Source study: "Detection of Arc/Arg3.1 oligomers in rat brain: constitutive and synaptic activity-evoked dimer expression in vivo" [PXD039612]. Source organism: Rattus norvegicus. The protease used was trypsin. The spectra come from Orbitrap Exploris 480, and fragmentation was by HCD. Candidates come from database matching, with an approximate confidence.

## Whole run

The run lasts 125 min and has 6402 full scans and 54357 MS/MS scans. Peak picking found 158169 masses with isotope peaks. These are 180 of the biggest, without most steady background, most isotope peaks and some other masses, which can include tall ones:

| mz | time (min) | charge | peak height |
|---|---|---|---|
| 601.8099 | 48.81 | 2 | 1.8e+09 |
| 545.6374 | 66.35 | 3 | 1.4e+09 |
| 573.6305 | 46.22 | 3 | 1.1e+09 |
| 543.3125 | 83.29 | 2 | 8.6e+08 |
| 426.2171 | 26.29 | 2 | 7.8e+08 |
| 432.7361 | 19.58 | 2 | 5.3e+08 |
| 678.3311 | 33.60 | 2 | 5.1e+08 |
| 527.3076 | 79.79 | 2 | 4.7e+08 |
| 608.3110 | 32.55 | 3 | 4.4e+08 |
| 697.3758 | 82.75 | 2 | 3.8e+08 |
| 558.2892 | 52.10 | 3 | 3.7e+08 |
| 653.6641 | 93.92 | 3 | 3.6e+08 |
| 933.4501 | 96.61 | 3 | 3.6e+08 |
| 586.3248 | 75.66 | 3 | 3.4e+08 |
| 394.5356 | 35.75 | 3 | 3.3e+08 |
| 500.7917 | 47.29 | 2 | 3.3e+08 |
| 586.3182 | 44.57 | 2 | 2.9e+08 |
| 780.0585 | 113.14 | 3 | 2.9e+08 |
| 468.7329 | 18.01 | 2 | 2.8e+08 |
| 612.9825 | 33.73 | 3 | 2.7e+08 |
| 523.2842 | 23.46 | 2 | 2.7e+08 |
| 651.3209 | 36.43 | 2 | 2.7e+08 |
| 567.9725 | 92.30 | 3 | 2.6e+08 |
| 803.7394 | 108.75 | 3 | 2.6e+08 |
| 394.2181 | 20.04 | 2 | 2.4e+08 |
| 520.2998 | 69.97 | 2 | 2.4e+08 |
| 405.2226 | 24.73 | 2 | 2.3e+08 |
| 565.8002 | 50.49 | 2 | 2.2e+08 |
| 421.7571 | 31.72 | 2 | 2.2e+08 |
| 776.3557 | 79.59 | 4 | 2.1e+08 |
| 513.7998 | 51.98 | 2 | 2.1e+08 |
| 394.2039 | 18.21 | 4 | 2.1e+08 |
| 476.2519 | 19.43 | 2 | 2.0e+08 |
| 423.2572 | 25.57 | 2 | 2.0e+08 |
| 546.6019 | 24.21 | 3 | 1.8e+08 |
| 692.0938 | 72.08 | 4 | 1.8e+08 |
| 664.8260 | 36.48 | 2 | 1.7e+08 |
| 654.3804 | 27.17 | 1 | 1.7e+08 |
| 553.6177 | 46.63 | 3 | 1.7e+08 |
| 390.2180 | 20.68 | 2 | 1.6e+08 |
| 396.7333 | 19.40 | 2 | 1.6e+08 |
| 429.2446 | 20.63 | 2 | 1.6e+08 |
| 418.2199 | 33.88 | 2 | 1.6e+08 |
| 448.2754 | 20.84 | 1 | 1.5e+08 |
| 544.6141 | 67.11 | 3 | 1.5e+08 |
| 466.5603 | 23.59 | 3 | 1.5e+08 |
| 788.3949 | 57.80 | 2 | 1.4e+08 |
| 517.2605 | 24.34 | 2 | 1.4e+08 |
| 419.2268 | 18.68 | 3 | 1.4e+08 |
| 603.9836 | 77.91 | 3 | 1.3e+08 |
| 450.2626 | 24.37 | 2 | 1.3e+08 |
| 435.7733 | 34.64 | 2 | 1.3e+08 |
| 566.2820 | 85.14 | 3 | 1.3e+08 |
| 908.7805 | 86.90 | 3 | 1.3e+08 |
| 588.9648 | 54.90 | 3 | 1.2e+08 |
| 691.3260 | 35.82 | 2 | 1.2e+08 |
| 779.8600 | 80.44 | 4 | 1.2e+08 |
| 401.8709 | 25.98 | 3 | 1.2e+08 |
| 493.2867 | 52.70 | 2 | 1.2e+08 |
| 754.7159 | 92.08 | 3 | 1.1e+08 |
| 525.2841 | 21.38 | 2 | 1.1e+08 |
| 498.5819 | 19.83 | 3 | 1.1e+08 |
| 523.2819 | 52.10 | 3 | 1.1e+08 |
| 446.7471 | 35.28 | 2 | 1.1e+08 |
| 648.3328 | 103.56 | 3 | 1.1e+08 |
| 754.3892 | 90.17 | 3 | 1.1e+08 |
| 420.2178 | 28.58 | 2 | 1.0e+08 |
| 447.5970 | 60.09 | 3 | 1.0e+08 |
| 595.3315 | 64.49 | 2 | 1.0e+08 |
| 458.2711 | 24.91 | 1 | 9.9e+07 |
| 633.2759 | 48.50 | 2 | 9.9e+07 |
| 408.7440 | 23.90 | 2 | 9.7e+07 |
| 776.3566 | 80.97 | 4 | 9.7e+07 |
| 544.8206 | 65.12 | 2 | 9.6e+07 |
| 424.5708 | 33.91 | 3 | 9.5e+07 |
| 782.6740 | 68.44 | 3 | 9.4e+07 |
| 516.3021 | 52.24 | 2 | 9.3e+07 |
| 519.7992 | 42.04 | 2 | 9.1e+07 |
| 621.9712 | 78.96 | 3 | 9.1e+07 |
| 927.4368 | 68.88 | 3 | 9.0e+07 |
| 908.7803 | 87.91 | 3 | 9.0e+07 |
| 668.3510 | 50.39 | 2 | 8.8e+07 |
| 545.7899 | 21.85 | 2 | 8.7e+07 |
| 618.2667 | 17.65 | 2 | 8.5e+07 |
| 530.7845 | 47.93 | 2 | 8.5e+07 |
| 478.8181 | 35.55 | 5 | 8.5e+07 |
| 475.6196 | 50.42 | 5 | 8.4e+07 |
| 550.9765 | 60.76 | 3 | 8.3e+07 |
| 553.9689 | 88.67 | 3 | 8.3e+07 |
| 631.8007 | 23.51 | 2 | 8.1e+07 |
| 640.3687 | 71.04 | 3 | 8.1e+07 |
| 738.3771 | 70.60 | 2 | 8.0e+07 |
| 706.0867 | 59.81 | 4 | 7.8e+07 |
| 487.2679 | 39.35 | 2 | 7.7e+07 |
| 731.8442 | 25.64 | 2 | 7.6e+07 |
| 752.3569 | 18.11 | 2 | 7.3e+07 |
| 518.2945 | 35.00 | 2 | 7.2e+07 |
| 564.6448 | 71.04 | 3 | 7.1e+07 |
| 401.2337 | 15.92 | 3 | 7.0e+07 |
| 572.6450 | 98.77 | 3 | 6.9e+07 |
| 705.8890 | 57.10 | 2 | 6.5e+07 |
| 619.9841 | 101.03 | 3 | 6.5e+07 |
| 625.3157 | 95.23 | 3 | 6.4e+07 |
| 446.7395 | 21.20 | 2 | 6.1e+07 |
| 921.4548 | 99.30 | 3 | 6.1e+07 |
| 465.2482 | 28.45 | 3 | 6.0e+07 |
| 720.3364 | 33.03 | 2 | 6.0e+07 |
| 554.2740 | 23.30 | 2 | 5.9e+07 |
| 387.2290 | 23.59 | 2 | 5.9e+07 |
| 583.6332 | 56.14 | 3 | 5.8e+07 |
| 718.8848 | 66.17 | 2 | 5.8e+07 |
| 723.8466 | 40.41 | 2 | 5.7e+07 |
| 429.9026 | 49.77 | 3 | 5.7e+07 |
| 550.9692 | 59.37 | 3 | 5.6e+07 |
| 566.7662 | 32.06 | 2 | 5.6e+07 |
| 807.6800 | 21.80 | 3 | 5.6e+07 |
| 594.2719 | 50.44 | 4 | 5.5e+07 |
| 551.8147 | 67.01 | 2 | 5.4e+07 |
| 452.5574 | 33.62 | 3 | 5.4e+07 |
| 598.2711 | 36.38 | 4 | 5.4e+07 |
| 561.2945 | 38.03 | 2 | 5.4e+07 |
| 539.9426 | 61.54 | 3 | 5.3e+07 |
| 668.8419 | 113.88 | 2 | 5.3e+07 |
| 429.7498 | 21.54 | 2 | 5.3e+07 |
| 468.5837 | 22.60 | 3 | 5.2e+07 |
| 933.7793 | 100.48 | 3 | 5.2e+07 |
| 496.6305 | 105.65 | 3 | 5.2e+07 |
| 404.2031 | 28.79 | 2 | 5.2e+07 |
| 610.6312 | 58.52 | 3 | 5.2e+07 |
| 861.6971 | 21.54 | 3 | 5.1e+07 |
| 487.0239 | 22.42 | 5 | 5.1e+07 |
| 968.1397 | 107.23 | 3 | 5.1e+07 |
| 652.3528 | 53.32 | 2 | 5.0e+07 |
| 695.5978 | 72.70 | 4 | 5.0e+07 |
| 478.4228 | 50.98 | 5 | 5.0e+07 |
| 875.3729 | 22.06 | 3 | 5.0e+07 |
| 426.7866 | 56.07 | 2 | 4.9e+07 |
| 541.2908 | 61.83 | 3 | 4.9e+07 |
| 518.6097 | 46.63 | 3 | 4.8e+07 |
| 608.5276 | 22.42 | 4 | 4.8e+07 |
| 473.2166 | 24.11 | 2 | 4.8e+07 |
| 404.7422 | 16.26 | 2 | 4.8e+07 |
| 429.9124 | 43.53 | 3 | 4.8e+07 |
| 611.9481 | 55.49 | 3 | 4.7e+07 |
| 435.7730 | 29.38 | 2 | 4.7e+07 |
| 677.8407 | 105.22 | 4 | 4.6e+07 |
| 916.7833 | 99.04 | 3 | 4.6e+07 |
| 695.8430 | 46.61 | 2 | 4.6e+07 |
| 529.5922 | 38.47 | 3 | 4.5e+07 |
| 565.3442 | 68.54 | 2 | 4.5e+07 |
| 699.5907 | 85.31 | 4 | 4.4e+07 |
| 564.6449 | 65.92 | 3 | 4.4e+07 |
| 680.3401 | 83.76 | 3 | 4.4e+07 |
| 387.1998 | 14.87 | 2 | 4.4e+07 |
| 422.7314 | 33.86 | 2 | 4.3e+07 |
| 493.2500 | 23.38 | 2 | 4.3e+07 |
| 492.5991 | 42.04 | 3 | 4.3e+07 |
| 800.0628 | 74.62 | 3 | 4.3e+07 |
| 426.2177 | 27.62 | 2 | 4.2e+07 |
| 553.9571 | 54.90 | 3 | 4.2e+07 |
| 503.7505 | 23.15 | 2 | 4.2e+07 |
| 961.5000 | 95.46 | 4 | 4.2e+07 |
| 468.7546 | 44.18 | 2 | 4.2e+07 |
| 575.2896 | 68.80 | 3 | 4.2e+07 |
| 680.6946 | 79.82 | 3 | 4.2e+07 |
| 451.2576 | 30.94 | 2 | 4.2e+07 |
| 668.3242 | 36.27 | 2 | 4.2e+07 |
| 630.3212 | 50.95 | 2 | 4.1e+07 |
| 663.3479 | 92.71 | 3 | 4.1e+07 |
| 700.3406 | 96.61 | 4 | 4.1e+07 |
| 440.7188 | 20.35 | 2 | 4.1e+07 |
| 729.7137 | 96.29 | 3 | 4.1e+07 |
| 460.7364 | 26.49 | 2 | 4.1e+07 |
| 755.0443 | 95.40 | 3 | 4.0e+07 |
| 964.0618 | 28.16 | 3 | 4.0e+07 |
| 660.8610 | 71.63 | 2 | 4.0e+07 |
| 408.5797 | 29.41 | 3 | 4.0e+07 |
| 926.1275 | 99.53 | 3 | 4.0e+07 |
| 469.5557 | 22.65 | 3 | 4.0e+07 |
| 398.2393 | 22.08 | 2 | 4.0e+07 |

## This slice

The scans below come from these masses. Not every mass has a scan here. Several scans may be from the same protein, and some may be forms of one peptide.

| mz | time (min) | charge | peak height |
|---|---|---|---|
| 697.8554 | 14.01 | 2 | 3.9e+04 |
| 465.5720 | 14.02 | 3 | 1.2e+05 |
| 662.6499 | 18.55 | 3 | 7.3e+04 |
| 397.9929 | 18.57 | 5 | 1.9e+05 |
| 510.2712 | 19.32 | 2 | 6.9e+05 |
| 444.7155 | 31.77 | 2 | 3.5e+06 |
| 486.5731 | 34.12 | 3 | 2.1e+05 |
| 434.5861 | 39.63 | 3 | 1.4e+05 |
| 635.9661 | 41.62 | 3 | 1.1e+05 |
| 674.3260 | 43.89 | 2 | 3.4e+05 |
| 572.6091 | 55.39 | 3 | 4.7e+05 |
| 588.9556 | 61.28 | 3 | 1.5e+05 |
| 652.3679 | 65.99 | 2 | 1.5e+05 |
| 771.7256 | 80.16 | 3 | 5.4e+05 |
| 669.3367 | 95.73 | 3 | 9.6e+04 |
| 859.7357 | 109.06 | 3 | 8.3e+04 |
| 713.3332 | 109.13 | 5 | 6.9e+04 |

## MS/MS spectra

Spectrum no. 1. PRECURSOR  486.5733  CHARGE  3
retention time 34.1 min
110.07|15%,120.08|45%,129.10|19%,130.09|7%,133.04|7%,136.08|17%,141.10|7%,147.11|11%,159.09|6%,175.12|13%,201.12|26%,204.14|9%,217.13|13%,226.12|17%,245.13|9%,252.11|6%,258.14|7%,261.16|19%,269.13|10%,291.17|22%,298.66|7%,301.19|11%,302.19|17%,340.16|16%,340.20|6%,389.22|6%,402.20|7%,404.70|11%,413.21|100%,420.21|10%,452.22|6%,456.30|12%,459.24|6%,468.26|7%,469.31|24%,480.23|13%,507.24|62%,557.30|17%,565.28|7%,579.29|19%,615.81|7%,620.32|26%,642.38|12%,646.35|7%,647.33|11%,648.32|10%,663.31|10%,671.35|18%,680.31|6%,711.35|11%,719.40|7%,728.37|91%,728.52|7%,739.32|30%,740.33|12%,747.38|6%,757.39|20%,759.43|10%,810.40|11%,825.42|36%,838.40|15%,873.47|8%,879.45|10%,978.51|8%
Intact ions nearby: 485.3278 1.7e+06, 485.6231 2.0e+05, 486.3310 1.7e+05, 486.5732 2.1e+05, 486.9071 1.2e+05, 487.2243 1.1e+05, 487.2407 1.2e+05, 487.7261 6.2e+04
Interpretation: DLNHVC(cam)VISESGK
Probability correct: 99%
Other possibilities: none
Source protein: Hypoxanthine-guanine phosphoribosyltransferase (Hprt1, P27605)
Fragment matches: y1 +K at 147.11, y2 +G at 204.14, y3 +S at 291.17, y4 +E at 420.21, y5 +S at 507.24, y6 +I at 620.32, y7 +V at 719.40, b4 at 480.23, b5 +V at 579.29, b6 +C(cam) at 739.32, b7 +V at 838.40, y1-H2O at 129.10, y1-NH3 at 130.09, y4-H2O at 402.20, a2 at 201.12, a4 at 452.22, a7 at 810.40, Imm-H at 110.07, Imm-C(cam) at 133.04

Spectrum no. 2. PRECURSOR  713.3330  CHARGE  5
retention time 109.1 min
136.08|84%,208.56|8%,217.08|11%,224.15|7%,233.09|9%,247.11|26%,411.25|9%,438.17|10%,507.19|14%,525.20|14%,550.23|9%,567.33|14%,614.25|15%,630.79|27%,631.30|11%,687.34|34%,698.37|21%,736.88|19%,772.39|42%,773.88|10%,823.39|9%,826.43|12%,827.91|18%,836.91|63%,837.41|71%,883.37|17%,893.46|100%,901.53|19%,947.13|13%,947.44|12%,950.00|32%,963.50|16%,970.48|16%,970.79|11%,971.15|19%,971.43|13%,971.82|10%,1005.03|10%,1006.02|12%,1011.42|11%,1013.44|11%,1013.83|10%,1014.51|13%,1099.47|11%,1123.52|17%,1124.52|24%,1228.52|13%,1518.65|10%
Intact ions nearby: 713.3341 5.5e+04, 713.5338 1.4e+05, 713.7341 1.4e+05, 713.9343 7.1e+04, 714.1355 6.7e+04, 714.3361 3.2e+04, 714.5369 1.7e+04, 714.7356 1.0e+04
Interpretation: not identified

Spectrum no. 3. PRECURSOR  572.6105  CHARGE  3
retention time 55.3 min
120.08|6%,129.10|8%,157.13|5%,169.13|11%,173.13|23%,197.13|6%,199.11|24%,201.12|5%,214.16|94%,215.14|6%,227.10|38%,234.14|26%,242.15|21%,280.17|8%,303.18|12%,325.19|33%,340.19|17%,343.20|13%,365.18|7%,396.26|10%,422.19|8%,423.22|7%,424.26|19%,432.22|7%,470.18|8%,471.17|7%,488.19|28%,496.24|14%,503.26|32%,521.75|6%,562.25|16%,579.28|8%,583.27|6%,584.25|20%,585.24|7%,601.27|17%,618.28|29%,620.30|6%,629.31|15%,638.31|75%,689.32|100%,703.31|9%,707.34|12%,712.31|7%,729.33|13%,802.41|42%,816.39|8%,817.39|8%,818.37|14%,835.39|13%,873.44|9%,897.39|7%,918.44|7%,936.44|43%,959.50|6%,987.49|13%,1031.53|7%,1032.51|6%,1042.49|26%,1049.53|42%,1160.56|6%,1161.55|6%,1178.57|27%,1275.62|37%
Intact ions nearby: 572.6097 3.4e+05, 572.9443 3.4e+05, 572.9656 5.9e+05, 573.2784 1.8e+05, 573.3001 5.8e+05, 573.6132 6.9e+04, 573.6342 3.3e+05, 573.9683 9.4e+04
Interpretation: QC(pam)ANLQNAIADAEQR
Probability correct: 70%
Other possibilities: other (prob. 30%)
Source protein: Keratin, type II cytoskeletal 5 (KRT5, P13647, Homo sapiens) (or a close relative), a common contaminant, if the peptide is right
Fragment matches: y2 +QR at 303.18, y3 +E at 432.22, y4 +A at 503.26, y5 +D at 618.28, y6 +A at 689.32, y7 +I at 802.41, y8 +A at 873.44, y9 +N at 987.49, b4 at 488.19, b5 +L at 601.27, b6 +Q at 729.33, b4-H2O at 470.18, b4-NH3 at 471.17, b5-H2O at 583.27, b5-NH3 at 584.25, b6-NH3 at 712.31, b8-NH3 at 897.39

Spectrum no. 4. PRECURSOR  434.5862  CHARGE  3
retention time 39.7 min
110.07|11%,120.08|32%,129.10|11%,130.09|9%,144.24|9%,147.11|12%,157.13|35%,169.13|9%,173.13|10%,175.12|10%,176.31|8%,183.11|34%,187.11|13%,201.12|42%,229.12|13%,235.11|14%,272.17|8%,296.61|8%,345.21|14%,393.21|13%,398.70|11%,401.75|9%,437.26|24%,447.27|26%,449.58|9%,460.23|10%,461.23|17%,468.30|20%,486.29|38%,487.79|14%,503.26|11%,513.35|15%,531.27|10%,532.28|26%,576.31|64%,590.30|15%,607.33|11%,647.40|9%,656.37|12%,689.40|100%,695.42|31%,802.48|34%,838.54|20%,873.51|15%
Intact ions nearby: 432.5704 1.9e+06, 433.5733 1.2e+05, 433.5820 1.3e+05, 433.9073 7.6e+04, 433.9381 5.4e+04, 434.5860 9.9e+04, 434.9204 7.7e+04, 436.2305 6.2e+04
Interpretation: EVVTAIIESGKR
Probability correct: 99%
Other possibilities: none
Source protein: LanC like glutathione S-transferase 2 (Lancl2, A0ABK0LJ32)
Fragment matches: y1 +R at 175.12, y4 +SGK at 447.27, y5 +E at 576.31, y6 +I at 689.40, y6²⁺ at 345.21, y7 +I at 802.48, y8 +A at 873.51, y8²⁺ at 437.26, y9²⁺ +T at 487.79, b2 +EV at 229.12, a2 at 201.12

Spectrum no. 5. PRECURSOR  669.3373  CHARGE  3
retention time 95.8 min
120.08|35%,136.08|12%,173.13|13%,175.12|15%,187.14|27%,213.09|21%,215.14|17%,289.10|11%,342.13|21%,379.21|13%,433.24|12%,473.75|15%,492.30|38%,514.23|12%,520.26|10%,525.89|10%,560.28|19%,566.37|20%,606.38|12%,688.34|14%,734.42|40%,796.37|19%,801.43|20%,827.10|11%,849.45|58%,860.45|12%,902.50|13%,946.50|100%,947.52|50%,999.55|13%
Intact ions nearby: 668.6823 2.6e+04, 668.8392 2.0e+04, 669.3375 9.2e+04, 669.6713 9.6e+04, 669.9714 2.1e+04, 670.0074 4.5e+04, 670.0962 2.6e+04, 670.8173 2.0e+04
Interpretation: TIVC(cam)QESELPDELLFGR
Probability correct: 90%
Other possibilities: none
Source protein: LanC like glutathione S-transferase 2 (Lancl2, A0ABK0LJ32)
Fragment matches: y1 +R at 175.12, y3 +FG at 379.21, y4 +L at 492.30, y6 +EL at 734.42, y7 +D at 849.45, y8 +P at 946.50, y8²⁺ at 473.75, b2 +TI at 215.14, a2 at 187.14, internal PD at 213.09, internal C(cam)Q at 289.10, internal PDE at 342.13, Imm-F at 120.08

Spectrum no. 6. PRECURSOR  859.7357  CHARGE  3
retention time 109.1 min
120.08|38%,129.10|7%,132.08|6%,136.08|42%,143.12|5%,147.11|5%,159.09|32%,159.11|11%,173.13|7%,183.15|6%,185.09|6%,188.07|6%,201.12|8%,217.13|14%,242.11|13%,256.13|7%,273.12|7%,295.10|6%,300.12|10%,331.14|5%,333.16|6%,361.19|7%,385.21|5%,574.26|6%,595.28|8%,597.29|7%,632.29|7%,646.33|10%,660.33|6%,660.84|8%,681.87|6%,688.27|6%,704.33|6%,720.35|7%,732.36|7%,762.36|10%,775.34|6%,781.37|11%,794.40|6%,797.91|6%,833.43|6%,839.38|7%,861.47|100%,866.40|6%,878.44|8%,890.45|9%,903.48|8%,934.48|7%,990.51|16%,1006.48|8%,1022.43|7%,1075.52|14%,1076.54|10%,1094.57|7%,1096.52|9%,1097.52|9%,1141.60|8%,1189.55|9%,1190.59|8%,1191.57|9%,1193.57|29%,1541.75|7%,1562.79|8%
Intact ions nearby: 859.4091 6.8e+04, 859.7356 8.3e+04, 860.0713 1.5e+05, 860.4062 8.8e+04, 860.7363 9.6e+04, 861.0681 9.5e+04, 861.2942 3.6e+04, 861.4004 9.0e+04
Interpretation: no reliable match

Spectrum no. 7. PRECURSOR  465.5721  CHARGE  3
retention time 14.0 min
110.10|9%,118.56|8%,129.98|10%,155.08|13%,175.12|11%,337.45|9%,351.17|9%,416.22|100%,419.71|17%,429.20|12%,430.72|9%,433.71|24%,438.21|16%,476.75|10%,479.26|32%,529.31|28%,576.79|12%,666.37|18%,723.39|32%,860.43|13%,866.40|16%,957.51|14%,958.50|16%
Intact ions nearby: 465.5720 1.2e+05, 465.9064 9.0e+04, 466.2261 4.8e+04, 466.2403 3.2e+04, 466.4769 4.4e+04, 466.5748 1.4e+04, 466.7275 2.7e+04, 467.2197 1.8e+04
Interpretation: DKGHPHGHLPGSR
Probability correct: 99%
Other possibilities: none
Source protein: Reticulon-4 receptor-like 1 (Rtn4rl1, Q80WD0)
Fragment matches: y1 +R at 175.12, y4 +PGS at 416.22, y5 +L at 529.31, y6 +H at 666.37, y7 +G at 723.39, y8²⁺ +H at 430.72, y9 +P at 957.51, y9²⁺ at 479.26, b4 at 438.21, b8 at 866.40, b8²⁺ at 433.71, internal PG at 155.08, internal GHPH at 429.20, y9 isotope at 958.50

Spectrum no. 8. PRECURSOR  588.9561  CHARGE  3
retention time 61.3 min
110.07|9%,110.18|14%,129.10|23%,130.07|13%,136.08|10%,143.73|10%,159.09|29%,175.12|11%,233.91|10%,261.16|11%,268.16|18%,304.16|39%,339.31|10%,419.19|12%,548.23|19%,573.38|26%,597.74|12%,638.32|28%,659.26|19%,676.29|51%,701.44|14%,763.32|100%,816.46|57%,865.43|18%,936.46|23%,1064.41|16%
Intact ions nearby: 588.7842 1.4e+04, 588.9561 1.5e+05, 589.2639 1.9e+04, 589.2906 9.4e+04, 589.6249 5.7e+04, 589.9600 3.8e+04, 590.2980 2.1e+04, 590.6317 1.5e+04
Interpretation: KIFALQDWSQEDER
Probability correct: 99%
Other possibilities: none
Source protein: Succinate--CoA ligase [ADP-forming] subunit beta, mitochondrial (Sucla2, F1LM47)
Fragment matches: y1 +R at 175.12, y2 +E at 304.16, y3 +D at 419.19, y4 +E at 548.23, y5 +Q at 676.29, y6 +S at 763.32, b5 at 573.38, b6 +Q at 701.44, b7 +D at 816.46, y5-NH3 at 659.26, internal IF at 261.16, Imm-W at 159.09

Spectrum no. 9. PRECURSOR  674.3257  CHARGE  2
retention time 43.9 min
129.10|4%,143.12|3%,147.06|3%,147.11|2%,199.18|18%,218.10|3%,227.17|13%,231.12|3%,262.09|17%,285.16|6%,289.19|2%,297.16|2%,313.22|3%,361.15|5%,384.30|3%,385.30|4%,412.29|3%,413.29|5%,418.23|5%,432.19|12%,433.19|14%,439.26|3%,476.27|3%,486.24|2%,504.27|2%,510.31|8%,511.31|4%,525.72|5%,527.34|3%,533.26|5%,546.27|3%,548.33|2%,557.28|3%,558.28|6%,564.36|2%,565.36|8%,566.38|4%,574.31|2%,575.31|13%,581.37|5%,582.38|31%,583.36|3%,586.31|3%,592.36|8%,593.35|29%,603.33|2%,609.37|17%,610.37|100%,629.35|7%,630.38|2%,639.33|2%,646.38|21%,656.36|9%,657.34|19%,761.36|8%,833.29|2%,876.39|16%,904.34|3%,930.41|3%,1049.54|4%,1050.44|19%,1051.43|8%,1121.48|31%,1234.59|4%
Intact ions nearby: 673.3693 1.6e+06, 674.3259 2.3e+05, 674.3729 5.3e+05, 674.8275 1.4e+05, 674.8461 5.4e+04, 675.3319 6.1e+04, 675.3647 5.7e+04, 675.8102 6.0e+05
Interpretation: ILAC(pam)DDLDEAAK
Probability correct: 90%
Other possibilities: none
Source protein: Succinate--CoA ligase [ADP-forming] subunit beta, mitochondrial (Sucla2, F1LM47)
Fragment matches: y1 +K at 147.11, y3 +AA at 289.19, y4 +E at 418.23, y5 +D at 533.26, y7 +DL at 761.36, y8 +D at 876.39, y9 +C(pam) at 1050.44, y9²⁺ at 525.72, y10 +A at 1121.48, y11 +L at 1234.59, b2 +IL at 227.17, b8 at 930.41, y1-H2O at 129.10, a2 at 199.18

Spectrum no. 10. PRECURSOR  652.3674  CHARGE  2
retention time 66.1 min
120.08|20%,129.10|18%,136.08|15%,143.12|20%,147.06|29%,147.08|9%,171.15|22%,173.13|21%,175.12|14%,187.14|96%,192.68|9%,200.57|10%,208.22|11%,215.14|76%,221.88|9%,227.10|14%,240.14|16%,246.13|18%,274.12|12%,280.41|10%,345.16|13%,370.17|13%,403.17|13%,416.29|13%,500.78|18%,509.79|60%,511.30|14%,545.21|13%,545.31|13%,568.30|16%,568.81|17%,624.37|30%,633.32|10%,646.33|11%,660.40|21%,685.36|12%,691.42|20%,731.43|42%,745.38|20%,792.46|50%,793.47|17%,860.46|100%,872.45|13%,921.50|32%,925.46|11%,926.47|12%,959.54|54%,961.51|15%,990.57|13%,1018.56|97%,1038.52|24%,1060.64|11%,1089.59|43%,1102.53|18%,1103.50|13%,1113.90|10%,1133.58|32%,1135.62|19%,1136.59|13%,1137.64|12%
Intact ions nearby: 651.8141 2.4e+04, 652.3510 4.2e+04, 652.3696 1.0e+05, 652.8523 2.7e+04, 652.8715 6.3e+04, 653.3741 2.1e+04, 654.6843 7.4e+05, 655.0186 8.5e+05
Interpretation: TLAPETFQGLVK
Probability correct: 99%
Other possibilities: none
Source protein: Reticulon-4 receptor-like 1 (Rtn4rl1, Q80WD0)
Fragment matches: y4 at 416.29, y6 +FQ at 691.42, y7 +T at 792.46, y8 +E at 921.50, y9 +P at 1018.56, y9²⁺ at 509.79, y10 +A at 1089.59, b2 +TL at 215.14, y1-H2O at 129.10, y9-H2O²⁺ at 500.78, a2 at 187.14, Imm-F at 120.08

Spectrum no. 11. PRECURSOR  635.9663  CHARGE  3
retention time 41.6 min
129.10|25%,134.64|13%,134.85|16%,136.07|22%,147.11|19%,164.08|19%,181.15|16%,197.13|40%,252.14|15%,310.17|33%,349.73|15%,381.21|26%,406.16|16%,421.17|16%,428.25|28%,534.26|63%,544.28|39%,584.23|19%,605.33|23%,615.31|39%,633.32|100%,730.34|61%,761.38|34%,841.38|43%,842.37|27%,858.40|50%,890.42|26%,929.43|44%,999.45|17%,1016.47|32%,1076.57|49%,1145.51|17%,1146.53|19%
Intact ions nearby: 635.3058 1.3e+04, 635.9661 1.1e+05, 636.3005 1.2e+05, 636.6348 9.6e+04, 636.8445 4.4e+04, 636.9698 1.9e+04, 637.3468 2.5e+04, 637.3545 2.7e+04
Interpretation: KEEFVQESAQDAYAYK
Probability correct: 99%
Other possibilities: none
Source protein: Solute carrier family 17 member 6 (Slc17a6, G3V851)
Fragment matches: y1 +K at 147.11, y2 +Y at 310.17, y3 +A at 381.21, y4 +Y at 544.28, y5 +A at 615.31, y6 +D at 730.34, y7 +Q at 858.40, y8 +A at 929.43, y9 +S at 1016.47, y10 +E at 1145.51, b4 at 534.26, b5 +V at 633.32, b6 +Q at 761.38, b7 +E at 890.42, y1-H2O at 129.10, y7-NH3 at 841.38, y9-NH3 at 999.45, a5 at 605.33, internal DAYA at 421.17, Imm-Y at 136.07

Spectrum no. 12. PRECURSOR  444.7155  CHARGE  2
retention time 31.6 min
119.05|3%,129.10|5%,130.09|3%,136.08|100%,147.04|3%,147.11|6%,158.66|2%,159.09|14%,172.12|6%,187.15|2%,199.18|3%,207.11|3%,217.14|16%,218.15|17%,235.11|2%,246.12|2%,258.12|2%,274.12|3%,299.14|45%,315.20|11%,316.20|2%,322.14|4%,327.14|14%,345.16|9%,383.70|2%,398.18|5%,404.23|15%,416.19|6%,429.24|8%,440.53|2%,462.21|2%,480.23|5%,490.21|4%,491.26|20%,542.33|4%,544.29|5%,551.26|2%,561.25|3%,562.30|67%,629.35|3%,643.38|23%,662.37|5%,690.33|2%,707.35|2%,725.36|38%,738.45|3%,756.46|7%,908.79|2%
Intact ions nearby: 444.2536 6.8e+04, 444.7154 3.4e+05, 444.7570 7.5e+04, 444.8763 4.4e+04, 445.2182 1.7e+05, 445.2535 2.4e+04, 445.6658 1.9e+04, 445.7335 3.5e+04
Interpretation: YYASWAK
Probability correct: 99%
Other possibilities: none
Fragment matches: y1 +K at 147.11, y2 +A at 218.15, y3 +W at 404.23, y4 +S at 491.26, y5 +A at 562.30, y6 +Y at 725.36, y1-H2O at 129.10, y1-NH3 at 130.09, y5-H2O at 544.29, y6-H2O at 707.35, a2 at 299.14, internal YA-CO at 207.11, internal YA at 235.11, internal SW-CO at 246.12, internal WA at 258.12, internal SW at 274.12, internal YAS at 322.14, internal ASW-H2O at 327.14, internal ASW at 345.16, internal ASWA at 416.19, Imm-Y at 136.08, Imm-W at 159.09

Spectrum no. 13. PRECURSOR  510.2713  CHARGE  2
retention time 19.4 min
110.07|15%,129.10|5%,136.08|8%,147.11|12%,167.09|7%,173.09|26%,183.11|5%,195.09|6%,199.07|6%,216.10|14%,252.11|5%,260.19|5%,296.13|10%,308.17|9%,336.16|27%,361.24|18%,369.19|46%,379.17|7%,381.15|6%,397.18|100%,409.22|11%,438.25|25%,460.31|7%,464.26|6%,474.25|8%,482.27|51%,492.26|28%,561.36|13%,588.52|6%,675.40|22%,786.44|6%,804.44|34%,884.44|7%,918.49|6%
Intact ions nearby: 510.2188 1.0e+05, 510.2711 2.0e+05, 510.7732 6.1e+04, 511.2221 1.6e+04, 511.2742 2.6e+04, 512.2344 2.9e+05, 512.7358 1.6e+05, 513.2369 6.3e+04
Interpretation: TNENTVTLK
Probability correct: 99%
Other possibilities: none
Fragment matches: y1 +K at 147.11, y2 +L at 260.19, y3 +T at 361.24, y4 +V at 460.31, y5 +T at 561.36, y6 +N at 675.40, y7 +E at 804.44, y8 +N at 918.49, b2 +TN at 216.10, y1-H2O at 129.10, b2-NH3 at 199.07

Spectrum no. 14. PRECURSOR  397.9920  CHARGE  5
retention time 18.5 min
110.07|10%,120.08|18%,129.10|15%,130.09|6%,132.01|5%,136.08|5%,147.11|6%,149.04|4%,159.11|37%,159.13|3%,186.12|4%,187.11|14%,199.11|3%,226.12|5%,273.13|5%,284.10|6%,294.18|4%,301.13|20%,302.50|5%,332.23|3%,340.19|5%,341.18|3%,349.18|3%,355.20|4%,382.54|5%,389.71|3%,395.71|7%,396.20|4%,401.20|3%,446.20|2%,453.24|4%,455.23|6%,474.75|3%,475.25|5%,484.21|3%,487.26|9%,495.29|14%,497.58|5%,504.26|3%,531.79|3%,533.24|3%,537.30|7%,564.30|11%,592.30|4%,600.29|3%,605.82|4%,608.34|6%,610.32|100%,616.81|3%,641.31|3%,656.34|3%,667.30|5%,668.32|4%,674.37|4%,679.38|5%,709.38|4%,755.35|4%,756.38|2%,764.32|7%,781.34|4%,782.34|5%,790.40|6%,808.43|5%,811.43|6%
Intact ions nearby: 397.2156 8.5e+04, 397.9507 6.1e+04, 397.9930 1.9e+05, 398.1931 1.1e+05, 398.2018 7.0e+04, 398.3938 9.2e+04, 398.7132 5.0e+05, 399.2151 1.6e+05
Interpretation: YHPDKNPDNPEAADKFK
Probability correct: 99%
Other possibilities: none
Source protein: DnaJ homolog subfamily C member 5 (Dnajc5, P60905)
Fragment matches: y1 +K at 147.11, y2 +F at 294.18, y4 +DK at 537.30, y5 +A at 608.34, y6 +A at 679.38, y6²⁺ at 340.19, y7 +E at 808.43, y8²⁺ +P at 453.24, y8³⁺ at 302.50, b2 +YH at 301.13, b5 +PDK at 641.31, b6 +N at 755.35, b8²⁺ +PD at 484.21, y1-H2O at 129.10, y1-NH3 at 130.09, y7-H2O at 790.40, y7-H2O²⁺ at 395.71, y7-NH3²⁺ at 396.20, a2 at 273.13, internal PDK at 341.18, internal PDKN at 455.23, internal PDKNPD at 667.30, Imm-H at 110.07, Imm-F at 120.08, Imm-Y at 136.08

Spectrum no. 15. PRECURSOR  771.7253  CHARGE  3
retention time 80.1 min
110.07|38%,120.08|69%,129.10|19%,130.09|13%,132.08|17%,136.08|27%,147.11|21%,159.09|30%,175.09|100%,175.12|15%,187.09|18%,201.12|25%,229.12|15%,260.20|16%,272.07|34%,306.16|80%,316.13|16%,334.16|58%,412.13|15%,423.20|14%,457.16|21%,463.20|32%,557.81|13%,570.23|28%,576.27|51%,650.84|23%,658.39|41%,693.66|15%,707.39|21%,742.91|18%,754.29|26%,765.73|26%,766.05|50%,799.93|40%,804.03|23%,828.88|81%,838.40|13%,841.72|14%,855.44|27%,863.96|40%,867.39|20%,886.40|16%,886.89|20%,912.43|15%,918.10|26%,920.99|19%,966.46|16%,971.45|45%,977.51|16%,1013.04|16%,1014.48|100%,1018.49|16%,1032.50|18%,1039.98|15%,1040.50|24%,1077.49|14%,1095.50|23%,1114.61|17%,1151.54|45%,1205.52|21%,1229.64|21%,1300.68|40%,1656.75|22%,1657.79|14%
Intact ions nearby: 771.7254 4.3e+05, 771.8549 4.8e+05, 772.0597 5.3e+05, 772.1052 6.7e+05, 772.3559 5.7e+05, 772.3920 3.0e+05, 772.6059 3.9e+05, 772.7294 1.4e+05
Interpretation: QC(cam)ANLQNAIADAEQRGELALK
Probability correct: 99%
Other possibilities: none
Source protein: Keratin, type II cytoskeletal 5 (KRT5, P13647, Homo sapiens) (or a close relative), a common contaminant
Fragment matches: y1 +K at 147.11, y2 +L at 260.20, y10 at 1114.61, y10²⁺ at 557.81, y11 +D at 1229.64, y12 +A at 1300.68, y12²⁺ at 650.84, y13²⁺ +I at 707.39, y14²⁺ +A at 742.91, y15²⁺ +N at 799.93, y16²⁺ +Q at 863.96, y18²⁺ +NL at 977.51, y19²⁺ +A at 1013.04, y1-H2O at 129.10, y1-NH3 at 130.09, y16-NH3²⁺ at 855.44, b2-NH3 at 272.07, b4-NH3 at 457.16, b5-NH3 at 570.23, b19-H2O²⁺ at 1018.49, prec-H2O³⁺ at 765.73, prec-NH3³⁺ at 766.05

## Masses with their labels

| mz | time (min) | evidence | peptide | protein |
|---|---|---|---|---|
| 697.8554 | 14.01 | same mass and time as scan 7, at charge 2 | DKGHPHGHLPGSR | Rtn4rl1 |
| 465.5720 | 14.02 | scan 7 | DKGHPHGHLPGSR | Rtn4rl1 |
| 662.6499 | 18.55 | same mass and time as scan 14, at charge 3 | YHPDKNPDNPEAADKFK | Dnajc5 |
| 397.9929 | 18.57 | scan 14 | YHPDKNPDNPEAADKFK | Dnajc5 |
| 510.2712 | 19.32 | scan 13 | TNENTVTLK | - |
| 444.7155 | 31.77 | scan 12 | YYASWAK | - |
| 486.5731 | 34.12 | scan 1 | DLNHVC(cam)VISESGK | Hprt1 |
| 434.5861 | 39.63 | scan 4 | EVVTAIIESGKR | Lancl2 |
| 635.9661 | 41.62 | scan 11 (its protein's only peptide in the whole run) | KEEFVQESAQDAYAYK | Slc17a6 (rests on one peptide) |
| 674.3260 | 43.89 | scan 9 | ILAC(pam)DDLDEAAK | Sucla2 |
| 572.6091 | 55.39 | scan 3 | QC(pam)ANLQNAIADAEQR (uncertain) | KRT5 of Homo sapiens (or a close relative), a contaminant, if the peptide is right |
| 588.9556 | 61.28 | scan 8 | KIFALQDWSQEDER | Sucla2 |
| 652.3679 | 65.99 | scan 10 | TLAPETFQGLVK | Rtn4rl1 |
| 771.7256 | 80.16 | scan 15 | QC(cam)ANLQNAIADAEQRGELALK | KRT5 of Homo sapiens (or a close relative), a contaminant |
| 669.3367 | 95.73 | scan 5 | TIVC(cam)QESELPDELLFGR | Lancl2 |
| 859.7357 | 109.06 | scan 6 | unknown | - |
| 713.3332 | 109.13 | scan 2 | unknown | - |

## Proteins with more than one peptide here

- Scans 4 and 5: 2 peptides of LanC like glutathione S-transferase 2 (Lancl2, A0ABK0LJ32). These scans cover residues 248-264 and 290-301 of its 514 residues.
- Scans 7 and 10: 2 peptides of Reticulon-4 receptor-like 1 (Rtn4rl1, Q80WD0). These scans cover residues 115-126 and 338-350 of its 445 residues.
- Scans 8 and 9: 2 peptides of Succinate--CoA ligase [ADP-forming] subunit beta, mitochondrial (Sucla2, F1LM47). These scans cover residues 272-285 and 412-423 of its 448 residues.